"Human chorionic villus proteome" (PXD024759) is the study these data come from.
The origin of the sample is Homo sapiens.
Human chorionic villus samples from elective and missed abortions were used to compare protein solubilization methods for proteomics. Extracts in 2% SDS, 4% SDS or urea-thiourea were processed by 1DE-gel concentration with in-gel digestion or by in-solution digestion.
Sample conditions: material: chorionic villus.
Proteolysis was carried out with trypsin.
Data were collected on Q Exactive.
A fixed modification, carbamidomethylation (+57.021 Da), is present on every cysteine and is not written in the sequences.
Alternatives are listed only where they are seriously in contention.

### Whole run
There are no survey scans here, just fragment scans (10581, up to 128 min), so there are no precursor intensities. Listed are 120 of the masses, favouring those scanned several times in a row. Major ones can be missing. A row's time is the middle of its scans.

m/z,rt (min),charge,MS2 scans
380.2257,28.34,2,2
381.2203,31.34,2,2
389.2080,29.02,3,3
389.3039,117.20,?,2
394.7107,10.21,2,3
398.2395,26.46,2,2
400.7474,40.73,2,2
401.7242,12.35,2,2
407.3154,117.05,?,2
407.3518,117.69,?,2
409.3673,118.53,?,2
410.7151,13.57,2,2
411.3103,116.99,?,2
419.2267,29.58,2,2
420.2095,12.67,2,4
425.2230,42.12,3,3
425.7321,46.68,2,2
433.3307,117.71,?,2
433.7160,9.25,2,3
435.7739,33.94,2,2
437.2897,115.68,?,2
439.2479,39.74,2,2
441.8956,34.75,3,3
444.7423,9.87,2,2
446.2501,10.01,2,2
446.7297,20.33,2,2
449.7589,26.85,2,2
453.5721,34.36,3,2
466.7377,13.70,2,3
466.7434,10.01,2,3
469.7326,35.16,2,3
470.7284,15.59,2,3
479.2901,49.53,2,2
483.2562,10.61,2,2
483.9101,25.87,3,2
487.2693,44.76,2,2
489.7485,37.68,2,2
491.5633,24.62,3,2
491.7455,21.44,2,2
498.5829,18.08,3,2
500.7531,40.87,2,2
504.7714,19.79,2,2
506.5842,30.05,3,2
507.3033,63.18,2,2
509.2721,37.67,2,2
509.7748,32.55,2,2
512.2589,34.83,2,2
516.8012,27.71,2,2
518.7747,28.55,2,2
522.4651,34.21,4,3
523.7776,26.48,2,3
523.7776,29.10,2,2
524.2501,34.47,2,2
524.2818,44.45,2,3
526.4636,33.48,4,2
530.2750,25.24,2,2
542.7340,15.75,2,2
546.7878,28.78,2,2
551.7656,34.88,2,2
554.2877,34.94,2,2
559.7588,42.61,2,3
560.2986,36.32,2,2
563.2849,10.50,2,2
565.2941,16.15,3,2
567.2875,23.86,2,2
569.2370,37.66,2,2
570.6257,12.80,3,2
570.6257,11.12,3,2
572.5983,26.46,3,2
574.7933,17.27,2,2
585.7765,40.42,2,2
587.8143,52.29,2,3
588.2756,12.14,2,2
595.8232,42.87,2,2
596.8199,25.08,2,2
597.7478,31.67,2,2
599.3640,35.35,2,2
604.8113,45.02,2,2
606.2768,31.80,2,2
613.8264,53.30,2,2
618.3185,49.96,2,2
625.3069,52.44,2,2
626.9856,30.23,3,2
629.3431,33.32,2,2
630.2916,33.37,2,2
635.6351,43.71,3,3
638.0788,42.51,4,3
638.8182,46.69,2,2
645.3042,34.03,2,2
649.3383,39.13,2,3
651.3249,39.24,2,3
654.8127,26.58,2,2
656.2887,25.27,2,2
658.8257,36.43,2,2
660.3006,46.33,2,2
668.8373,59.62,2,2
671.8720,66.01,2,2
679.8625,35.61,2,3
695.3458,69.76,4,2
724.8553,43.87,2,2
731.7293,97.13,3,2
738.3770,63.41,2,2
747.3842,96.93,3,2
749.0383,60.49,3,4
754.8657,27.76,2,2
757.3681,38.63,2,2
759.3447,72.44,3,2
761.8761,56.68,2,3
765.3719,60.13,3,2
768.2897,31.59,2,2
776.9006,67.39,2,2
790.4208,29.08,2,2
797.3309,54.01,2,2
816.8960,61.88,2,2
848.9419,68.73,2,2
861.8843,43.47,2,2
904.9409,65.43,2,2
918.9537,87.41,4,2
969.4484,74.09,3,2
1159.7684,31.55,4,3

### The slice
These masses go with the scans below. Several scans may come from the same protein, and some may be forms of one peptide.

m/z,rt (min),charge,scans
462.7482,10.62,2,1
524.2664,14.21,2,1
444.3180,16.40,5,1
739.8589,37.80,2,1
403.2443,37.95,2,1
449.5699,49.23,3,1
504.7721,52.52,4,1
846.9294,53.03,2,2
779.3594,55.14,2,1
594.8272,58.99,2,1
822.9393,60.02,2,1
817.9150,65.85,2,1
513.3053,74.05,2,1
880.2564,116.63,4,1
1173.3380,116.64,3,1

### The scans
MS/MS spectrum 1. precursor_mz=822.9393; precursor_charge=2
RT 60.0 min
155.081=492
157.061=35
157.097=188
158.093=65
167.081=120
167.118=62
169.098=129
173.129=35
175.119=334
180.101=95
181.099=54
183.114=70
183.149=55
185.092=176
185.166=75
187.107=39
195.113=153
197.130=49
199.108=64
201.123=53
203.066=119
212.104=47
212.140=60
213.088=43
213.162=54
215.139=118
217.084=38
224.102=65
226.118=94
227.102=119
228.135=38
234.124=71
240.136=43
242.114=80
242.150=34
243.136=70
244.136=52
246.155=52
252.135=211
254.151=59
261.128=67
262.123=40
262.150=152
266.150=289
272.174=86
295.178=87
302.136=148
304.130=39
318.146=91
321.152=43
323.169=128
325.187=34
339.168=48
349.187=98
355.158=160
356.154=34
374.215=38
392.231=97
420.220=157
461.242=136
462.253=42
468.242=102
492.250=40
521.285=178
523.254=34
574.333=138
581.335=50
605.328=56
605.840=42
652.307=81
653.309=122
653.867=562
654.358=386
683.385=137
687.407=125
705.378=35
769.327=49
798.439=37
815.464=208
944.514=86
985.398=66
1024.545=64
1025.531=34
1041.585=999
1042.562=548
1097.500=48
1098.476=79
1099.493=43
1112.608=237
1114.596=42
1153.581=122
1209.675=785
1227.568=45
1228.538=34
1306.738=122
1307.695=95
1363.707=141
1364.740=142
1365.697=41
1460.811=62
Proposed sequence: PSPGPPAPEQLLSQAR (near certain, 99%)
Peaks accounted for: 175.12 y1+, 246.16 y2+, 374.22 y3+, 461.24 y4+, 574.33 y5+, 687.41 y6+, 815.46 y7+, 944.51 y8+, 1041.59 y9+, 521.29 y9++, 1112.61 y10+, 1209.68 y11+, 605.33 y11++, 653.87 y12++, 1363.71 y13+, 1460.81 y14+, 185.09 b2+, 339.17 b4+, 158.09 y1-NH3+, 798.44 y7-NH3+, 1024.55 y9-NH3+, 167.08 b2-H2O+, 321.15 b4-H2O+, 157.10 a2+, 254.15 a3+, 155.08 int. PG, 167.12 int. PP-CO, 169.10 int. PA, 173.13 int. LS-CO, 183.11 int. LS-H2O, 195.11 int. PP, 199.11 int. PE-CO, 201.12 int. LS, 224.10 int. SPG-H2O, 227.10 int. PE, 242.11 int. SPG, 242.15 int. QL, 252.14 int. PGP, 266.15 int. PPA, 349.19 int. PGPP, 468.24 int. PEQL, 523.25 int. PAPEQ

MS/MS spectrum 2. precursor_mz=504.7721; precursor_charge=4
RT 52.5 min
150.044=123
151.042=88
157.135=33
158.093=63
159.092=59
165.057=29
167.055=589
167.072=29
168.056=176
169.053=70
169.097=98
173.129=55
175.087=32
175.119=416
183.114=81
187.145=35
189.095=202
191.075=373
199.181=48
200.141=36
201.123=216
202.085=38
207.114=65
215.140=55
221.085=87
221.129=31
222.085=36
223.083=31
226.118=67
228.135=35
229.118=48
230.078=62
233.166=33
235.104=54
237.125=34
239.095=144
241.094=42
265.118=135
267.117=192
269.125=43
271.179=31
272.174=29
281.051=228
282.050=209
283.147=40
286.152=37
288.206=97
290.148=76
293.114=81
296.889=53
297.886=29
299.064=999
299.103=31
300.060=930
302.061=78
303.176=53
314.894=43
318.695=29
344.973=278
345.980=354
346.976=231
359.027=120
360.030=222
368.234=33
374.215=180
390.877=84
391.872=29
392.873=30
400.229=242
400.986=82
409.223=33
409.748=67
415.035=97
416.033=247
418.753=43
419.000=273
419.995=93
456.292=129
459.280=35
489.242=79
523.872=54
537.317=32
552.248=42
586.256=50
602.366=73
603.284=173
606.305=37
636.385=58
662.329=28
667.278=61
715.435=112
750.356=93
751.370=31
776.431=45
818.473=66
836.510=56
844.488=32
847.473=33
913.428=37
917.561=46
Proposed sequence: KVTHAVVTVPAYFNDAQR (very likely, 90%)
Peaks accounted for: 175.12 y1+, 303.18 y2+, 374.22 y3+, 489.24 y4+, 603.28 y5+, 750.36 y6+, 913.43 y7+, 537.32 b5+, 636.39 b6+, 318.70 b6++, 368.23 b7++, 836.51 b8+, 418.75 b8++, 158.09 y1-NH3+, 286.15 y2-NH3+, 586.26 y5-NH3+, 409.75 b8-H2O++, 917.56 b9-H2O+, 459.28 b9-H2O++

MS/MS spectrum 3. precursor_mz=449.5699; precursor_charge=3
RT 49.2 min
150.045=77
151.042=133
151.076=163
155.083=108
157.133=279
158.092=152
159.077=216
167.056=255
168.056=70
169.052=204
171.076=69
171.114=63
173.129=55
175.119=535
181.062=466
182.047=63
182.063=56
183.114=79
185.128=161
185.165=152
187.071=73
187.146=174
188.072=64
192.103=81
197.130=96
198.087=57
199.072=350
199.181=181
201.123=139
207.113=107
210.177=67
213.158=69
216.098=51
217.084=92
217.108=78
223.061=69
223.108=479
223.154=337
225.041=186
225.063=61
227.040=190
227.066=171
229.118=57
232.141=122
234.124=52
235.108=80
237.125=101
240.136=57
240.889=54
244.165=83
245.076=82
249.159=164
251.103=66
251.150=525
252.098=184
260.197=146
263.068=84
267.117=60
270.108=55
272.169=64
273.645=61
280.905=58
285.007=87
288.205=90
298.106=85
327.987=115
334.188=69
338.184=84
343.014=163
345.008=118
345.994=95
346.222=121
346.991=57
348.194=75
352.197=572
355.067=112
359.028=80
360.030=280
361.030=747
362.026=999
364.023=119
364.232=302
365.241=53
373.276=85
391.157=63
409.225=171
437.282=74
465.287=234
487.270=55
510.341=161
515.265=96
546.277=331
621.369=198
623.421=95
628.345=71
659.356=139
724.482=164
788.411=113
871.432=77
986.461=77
Proposed sequence: EDAGSYTLHIIK (very likely, 90%)
Peaks accounted for: 260.20 y2+, 373.28 y3+, 187.15 y3++, 510.34 y4+, 623.42 y5+, 724.48 y6+, 245.08 b2+, 227.07 b2-H2O+, 298.11 b3-H2O+, 217.08 a2+

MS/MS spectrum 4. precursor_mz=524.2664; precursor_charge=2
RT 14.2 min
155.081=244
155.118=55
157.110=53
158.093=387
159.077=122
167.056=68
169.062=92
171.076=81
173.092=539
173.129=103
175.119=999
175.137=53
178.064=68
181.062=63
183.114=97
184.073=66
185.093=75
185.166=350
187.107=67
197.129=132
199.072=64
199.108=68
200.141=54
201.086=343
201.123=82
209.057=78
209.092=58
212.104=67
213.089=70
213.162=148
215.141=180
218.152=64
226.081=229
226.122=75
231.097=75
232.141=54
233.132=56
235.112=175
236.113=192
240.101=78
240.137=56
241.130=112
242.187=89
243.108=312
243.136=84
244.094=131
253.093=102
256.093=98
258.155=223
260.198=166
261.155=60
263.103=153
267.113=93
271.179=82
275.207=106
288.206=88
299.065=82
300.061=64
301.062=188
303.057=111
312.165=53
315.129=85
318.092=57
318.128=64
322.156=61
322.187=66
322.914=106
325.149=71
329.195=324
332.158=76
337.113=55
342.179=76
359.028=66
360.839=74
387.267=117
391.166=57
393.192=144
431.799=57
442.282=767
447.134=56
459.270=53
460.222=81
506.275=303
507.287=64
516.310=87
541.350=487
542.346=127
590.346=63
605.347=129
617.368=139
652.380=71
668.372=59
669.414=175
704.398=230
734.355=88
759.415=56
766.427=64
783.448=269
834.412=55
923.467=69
Proposed sequence: AENQVLAM(ox)R (near certain, 99%)
Peaks accounted for: 175.12 y1+, 322.16 y2+, 393.19 y3+, 506.28 y4+, 605.35 y5+, 201.09 b2+, 315.13 b3+, 157.11 y1-H2O+, 158.09 y1-NH3+, 258.16 y2-CH4SO+, 329.20 y3-CH4SO+, 783.45 y7-CH4SO+, 173.09 a2+, 342.18 int. NQV

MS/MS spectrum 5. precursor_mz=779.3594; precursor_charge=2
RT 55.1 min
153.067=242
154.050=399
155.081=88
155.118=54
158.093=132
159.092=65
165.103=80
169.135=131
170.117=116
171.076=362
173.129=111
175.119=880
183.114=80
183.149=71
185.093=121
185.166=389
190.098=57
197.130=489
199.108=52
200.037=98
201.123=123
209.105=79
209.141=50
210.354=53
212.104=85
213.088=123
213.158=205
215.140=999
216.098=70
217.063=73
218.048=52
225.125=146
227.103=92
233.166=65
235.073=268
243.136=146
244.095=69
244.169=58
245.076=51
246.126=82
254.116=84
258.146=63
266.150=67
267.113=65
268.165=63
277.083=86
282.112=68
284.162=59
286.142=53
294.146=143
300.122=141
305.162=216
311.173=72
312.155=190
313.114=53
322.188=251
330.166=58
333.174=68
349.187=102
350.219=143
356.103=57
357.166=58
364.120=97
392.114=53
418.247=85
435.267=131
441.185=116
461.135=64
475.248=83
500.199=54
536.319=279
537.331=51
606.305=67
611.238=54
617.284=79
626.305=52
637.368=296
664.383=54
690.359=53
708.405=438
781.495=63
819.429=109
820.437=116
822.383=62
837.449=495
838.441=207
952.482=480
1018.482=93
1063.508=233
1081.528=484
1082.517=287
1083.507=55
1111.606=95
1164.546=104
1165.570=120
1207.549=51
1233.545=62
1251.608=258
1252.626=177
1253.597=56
Proposed sequence: EISM(ox)EDEATTLFR (near certain, 99%)
Peaks accounted for: 175.12 y1+, 322.19 y2+, 435.27 y3+, 536.32 y4+, 637.37 y5+, 708.41 y6+, 837.45 y7+, 952.48 y8+, 1081.53 y9+, 243.14 b2+, 330.17 b3+, 158.09 y1-NH3+, 305.16 y2-NH3+, 418.25 y3-NH3+, 819.43 y7-H2O+, 1063.51 y9-H2O+, 225.13 b2-H2O+, 312.16 b3-H2O+, 215.14 a2+, 173.13 int. IS-CO, 183.11 int. IS-H2O, 201.12 int. IS, 217.06 int. SM(ox)-H2O, 235.07 int. SM(ox), 245.08 int. ED, 277.08 int. M(ox)E, 364.12 int. SM(ox)E, 392.11 int. M(ox)ED

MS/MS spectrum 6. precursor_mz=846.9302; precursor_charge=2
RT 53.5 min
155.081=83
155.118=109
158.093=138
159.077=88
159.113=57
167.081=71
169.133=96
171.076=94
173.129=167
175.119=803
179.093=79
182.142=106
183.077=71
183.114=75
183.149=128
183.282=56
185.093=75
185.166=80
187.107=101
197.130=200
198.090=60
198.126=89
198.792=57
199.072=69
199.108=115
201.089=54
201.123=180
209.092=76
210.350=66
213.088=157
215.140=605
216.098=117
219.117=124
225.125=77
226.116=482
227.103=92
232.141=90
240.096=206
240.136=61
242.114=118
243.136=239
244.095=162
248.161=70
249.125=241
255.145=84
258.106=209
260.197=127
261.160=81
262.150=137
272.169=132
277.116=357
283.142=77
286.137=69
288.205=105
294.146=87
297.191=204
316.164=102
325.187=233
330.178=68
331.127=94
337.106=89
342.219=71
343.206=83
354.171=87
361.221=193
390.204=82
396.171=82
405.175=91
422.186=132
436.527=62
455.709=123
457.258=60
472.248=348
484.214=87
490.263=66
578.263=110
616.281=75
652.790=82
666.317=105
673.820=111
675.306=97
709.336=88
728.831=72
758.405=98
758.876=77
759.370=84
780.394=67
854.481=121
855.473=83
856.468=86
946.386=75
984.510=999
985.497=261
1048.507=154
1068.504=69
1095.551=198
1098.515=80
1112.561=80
Proposed sequence: no confident match

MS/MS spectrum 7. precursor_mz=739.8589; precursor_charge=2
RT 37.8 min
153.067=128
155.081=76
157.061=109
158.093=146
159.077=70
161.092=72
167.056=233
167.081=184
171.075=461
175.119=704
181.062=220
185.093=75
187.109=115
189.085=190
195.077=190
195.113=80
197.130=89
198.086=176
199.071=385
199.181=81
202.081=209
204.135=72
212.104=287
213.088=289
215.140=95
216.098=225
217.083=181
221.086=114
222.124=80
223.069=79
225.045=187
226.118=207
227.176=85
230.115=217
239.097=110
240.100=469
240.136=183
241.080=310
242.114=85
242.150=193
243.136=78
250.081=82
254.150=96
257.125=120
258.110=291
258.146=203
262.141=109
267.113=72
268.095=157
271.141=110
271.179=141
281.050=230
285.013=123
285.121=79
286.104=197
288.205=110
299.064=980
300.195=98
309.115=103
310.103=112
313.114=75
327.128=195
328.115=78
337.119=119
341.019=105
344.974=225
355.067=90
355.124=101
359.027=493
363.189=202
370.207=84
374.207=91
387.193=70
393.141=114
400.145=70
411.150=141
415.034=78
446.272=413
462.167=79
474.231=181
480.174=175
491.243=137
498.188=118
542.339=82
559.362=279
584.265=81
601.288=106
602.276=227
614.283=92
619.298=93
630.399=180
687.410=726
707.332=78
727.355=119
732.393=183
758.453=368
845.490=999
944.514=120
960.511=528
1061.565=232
Proposed sequence: ESSNTDSAGALGTLR (near certain, 99%)
Peaks accounted for: 175.12 y1+, 288.21 y2+, 446.27 y4+, 559.36 y5+, 630.40 y6+, 687.41 y7+, 758.45 y8+, 845.49 y9+, 960.51 y10+, 1061.57 y11+, 217.08 b2+, 158.09 y1-NH3+, 271.18 y2-NH3+, 542.34 y5-NH3+, 199.07 b2-H2O+, 286.10 b3-H2O+, 400.15 b4-H2O+, 189.09 a2+, 216.10 int. SAG, 242.15 int. GAL

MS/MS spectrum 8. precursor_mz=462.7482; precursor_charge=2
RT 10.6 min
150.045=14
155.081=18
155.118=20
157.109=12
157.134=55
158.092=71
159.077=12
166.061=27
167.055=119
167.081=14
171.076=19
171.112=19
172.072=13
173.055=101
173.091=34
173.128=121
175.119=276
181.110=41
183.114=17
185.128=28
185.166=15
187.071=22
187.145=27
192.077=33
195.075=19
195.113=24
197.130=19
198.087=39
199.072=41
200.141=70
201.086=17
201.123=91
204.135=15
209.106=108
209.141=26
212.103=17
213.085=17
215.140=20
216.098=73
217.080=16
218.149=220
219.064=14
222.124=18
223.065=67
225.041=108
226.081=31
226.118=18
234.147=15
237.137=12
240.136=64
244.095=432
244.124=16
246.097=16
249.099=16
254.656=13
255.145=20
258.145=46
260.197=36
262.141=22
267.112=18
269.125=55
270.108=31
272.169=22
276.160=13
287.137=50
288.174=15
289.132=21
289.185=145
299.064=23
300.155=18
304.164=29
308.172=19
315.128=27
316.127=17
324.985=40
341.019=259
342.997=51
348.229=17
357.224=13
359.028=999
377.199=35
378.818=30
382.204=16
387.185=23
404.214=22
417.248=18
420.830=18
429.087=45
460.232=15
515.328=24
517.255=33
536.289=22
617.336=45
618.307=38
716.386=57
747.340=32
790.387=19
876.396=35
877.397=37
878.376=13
Proposed sequence: AHVAELER (very likely, 90%)
Peaks accounted for: 175.12 y1+, 304.16 y2+, 417.25 y3+, 617.34 y5+, 716.39 y6+, 209.11 b2+, 308.17 b3+, 157.11 y1-H2O+, 158.09 y1-NH3+, 287.14 y2-NH3+, 300.16 y5-H2O++, 181.11 a2+

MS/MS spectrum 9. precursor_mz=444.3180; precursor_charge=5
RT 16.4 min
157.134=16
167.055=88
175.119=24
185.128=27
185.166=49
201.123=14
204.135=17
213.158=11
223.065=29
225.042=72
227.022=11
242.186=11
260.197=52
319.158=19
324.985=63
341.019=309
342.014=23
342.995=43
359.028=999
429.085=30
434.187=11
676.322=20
Proposed sequence: unassigned

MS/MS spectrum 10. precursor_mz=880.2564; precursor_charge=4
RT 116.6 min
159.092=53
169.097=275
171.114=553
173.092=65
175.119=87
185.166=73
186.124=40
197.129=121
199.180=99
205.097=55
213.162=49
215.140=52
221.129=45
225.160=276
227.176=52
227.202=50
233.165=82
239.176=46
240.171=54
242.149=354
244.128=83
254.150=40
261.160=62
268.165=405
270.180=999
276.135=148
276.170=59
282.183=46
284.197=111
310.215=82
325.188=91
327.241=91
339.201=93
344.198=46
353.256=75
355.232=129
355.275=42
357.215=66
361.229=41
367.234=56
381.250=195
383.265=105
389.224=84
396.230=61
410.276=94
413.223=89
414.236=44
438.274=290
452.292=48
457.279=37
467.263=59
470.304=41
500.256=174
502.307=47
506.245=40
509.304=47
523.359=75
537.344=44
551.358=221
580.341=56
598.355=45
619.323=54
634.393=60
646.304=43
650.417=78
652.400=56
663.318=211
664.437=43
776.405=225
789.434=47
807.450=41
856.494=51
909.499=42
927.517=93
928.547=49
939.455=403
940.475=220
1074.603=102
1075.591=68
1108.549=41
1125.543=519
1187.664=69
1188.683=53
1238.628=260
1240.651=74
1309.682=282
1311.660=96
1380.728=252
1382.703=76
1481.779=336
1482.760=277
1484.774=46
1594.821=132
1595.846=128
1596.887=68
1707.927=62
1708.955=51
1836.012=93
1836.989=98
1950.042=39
Proposed sequence: GLVLPAVLGITFGAFLIGALLTAALWYIYSHTR (near certain, 99%)
Peaks accounted for: 175.12 y1+, 276.17 y2+, 413.22 y3+, 500.26 y4+, 663.32 y5+, 776.41 y6+, 939.46 y7+, 1125.54 y8+, 1238.63 y9+, 1309.68 y10+, 1380.73 y11+, 1481.78 y12+, 1594.82 y13+, 1707.93 y14+, 1836.01 y16+, 171.11 b2+, 270.18 b3+, 383.27 b4+, 551.36 b6+, 650.42 b7+, 646.30 y5-NH3+, 909.50 y16-H2O++, 523.36 a6+, 169.10 int. PA, 173.09 int. TA, 185.17 int. LV-CO, 197.13 int. IT-H2O, 199.18 int. LI-CO, 205.10 int. FG, 213.16 int. LV, 215.14 int. IT, 227.18 int. LI, 233.17 int. FL-CO, 242.15 int. IGA, 244.13 int. TAA, 261.16 int. FL, 268.17 int. PAV, 276.14 int. FGA, 282.18 int. LPA, 284.20 int. AVL, 310.22 int. VLP, 355.23 int. LIGA, 357.22 int. LTAA, 381.25 int. VLPA, 438.27 int. PAVLG, 159.09 immonium W

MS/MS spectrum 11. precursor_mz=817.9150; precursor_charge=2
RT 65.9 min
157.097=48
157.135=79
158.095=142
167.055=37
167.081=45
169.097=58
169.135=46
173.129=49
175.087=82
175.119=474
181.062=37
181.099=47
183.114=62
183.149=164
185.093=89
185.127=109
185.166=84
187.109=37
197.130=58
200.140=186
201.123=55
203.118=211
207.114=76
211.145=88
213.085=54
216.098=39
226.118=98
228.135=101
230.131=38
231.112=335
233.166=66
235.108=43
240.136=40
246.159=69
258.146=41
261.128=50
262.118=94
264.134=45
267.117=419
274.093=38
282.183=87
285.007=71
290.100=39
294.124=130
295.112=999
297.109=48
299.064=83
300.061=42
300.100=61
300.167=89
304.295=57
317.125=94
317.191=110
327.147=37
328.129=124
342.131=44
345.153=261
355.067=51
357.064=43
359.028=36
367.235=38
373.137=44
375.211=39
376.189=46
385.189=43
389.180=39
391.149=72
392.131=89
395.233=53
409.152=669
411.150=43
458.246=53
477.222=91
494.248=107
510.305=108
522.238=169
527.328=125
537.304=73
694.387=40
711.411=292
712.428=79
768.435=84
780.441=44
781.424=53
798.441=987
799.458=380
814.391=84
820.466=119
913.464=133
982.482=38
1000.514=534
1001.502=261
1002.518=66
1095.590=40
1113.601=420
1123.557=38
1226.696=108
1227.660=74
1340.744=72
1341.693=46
Proposed sequence: M(ox)FNIISDSPSPIAAR (near certain, 99%)
Peaks accounted for: 175.12 y1+, 246.16 y2+, 317.19 y3+, 527.33 y5+, 711.41 y7+, 798.44 y8+, 913.46 y9+, 1000.51 y10+, 1113.60 y11+, 1226.70 y12+, 295.11 b2+, 409.15 b3+, 522.24 b4+, 158.10 y1-NH3+, 300.17 y3-NH3+, 510.31 y5-NH3+, 694.39 y7-NH3+, 780.44 y8-H2O+, 781.42 y8-NH3+, 982.48 y10-H2O+, 1095.59 y11-H2O+, 231.11 b2-CH4SO+, 345.15 b3-CH4SO+, 391.15 b3-H2O+, 392.13 b3-NH3+, 267.12 a2+, 157.10 int. SP-CO, 157.14 int. IA-CO, 167.08 int. SP-H2O, 173.13 int. IS-CO, 183.11 int. IS-H2O, 183.15 int. PI-CO, 185.09 int. SP, 185.13 int. IA, 200.14 int. NI-CO, 201.12 int. IS, 211.15 int. PI, 228.14 int. NI, 262.12 int. FN, 282.18 int. PIA, 290.10 int. SDS, 537.30 int. PSPIAA

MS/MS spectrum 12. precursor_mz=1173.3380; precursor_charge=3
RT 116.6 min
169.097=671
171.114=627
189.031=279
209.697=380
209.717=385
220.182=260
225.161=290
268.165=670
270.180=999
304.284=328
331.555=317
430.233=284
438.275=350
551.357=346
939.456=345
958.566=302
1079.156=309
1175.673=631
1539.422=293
Same neutral mass as scan 10, in a different charge state and at about the same time. Shared peaks include scan 10's b2+, b3+, b6+ and y7+.
Proposed sequence: GLVLPAVLGITFGAFLIGALLTAALWYIYSHTR (toss-up, 60%)
Peaks accounted for: 939.46 y7+, 171.11 b2+, 270.18 b3+, 551.36 b6+, 268.17 int. PAV

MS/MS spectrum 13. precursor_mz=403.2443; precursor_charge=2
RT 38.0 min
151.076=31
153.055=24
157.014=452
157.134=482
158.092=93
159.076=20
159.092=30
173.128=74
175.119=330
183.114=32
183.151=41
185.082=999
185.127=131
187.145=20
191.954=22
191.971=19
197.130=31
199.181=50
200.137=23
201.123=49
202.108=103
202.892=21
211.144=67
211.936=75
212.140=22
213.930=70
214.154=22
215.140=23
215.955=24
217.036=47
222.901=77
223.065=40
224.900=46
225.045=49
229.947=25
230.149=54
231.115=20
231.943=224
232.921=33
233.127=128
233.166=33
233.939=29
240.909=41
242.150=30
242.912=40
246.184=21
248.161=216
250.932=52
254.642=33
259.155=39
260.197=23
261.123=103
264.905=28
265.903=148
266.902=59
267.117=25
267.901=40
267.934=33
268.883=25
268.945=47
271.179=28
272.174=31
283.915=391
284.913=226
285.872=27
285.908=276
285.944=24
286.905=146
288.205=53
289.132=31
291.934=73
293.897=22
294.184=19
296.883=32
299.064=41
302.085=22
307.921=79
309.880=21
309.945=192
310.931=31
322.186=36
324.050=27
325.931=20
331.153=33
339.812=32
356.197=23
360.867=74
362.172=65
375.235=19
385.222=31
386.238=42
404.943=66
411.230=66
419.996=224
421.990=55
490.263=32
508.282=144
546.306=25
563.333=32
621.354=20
Proposed sequence: AILPYTK (very likely, 90%)
Peaks accounted for: 248.16 y2+, 411.23 y3+, 508.28 y4+, 254.64 y4++, 621.35 y5+, 185.13 b2+, 230.15 y2-H2O+, 490.26 y4-H2O+, 157.13 a2+

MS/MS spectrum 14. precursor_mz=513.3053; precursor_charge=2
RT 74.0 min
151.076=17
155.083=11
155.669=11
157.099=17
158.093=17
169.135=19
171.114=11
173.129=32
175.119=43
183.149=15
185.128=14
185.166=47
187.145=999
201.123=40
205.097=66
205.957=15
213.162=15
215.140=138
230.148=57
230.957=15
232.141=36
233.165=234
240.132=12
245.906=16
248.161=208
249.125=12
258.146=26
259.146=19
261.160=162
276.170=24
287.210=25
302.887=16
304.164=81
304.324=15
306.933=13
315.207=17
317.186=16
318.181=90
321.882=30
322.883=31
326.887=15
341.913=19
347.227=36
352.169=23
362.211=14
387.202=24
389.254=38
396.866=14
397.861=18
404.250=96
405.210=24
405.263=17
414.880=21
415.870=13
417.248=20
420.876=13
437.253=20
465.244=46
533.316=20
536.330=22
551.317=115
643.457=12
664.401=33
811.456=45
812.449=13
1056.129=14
Proposed sequence: TLFLFGVTK (toss-up, 50%); TLFIFGVTK (toss-up, 50%)
Fragments explained for the leading candidate: 248.16 y2+, 347.23 y3+, 404.25 y4+, 551.32 y5+, 664.40 y6+, 811.46 y7+, 215.14 b2+, 362.21 b3+, 230.15 y2-H2O+, 533.32 y5-H2O+, 187.15 a2+, 157.10 int. GV, 173.13 int. VT-CO, 201.12 int. VT, 205.10 int. FG, 233.17 int. LF-CO, 240.13 int. GVT-H2O, 258.15 int. GVT, 261.16 int. LF, 304.16 int. FGV, 318.18 int. LFG, 405.21 int. FGVT, 417.25 int. LFGV

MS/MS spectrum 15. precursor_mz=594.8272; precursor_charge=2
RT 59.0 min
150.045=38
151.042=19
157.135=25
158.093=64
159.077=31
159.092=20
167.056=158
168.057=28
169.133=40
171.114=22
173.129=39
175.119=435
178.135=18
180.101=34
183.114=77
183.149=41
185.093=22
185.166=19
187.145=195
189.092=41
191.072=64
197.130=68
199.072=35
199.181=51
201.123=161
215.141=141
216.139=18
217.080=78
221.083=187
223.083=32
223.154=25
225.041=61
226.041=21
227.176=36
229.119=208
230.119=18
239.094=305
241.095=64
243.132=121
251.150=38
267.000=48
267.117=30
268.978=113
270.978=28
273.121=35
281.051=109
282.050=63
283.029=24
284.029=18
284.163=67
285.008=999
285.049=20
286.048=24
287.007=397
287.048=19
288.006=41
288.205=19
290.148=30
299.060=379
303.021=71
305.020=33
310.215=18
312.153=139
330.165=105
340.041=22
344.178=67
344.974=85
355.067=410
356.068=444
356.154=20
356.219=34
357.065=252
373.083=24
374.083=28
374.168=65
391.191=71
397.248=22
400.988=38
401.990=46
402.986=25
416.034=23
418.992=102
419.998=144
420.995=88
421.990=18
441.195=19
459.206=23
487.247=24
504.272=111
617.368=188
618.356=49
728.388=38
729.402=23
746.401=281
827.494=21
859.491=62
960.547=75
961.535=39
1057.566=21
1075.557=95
Proposed sequence: IDTIEIITDR (near certain, 99%)
Peaks accounted for: 175.12 y1+, 290.15 y2+, 391.19 y3+, 504.27 y4+, 617.37 y5+, 746.40 y6+, 859.49 y7+, 960.55 y8+, 1075.56 y9+, 229.12 b2+, 330.17 b3+, 158.09 y1-NH3+, 273.12 y2-NH3+, 374.17 y3-NH3+, 487.25 y4-NH3+, 728.39 y6-H2O+, 1057.57 y9-H2O+, 312.15 b3-H2O+, 201.12 a2+, 356.22 int. IEI, 459.21 int. DTIE

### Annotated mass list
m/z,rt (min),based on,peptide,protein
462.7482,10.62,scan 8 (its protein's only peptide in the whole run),AHVAELER,CHPF (rests on one peptide)
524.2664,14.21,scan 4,AENQVLAM(ox)R,BCAP31
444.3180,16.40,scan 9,unknown,-
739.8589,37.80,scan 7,ESSNTDSAGALGTLR,NOS3
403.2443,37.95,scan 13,AILPYTK,RASA1
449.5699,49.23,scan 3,EDAGSYTLHIIK,PSG4 (or a close relative)
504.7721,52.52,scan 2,KVTHAVVTVPAYFNDAQR,HSPA5
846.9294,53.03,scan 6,unknown,-
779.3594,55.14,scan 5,EISM(ox)EDEATTLFR,RASA1
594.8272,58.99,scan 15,IDTIEIITDR,HNRNPA2B1
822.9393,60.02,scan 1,PSPGPPAPEQLLSQAR,NOS3
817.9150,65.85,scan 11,M(ox)FNIISDSPSPIAAR,RASA1
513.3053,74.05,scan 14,TLFLFGVTK (I or L uncertain),PSG3 (or a close relative)
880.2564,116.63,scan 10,GLVLPAVLGITFGAFLIGALLTAALWYIYSHTR,ENG
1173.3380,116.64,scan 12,GLVLPAVLGITFGAFLIGALLTAALWYIYSHTR (uncertain),"ENG, if the peptide is right"

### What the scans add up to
- Scans 1 and 7: 2 peptides of Nitric oxide synthase 3 (NOS3, P29474). These scans cover residues 113-128 and 632-646 of its 1203 residues.
- Scans 5, 11 and 13: 3 peptides of Ras GTPase-activating protein 1 (RASA1, P20936). These scans cover residues 286-292, 777-789 and 914-928 of its 1047 residues.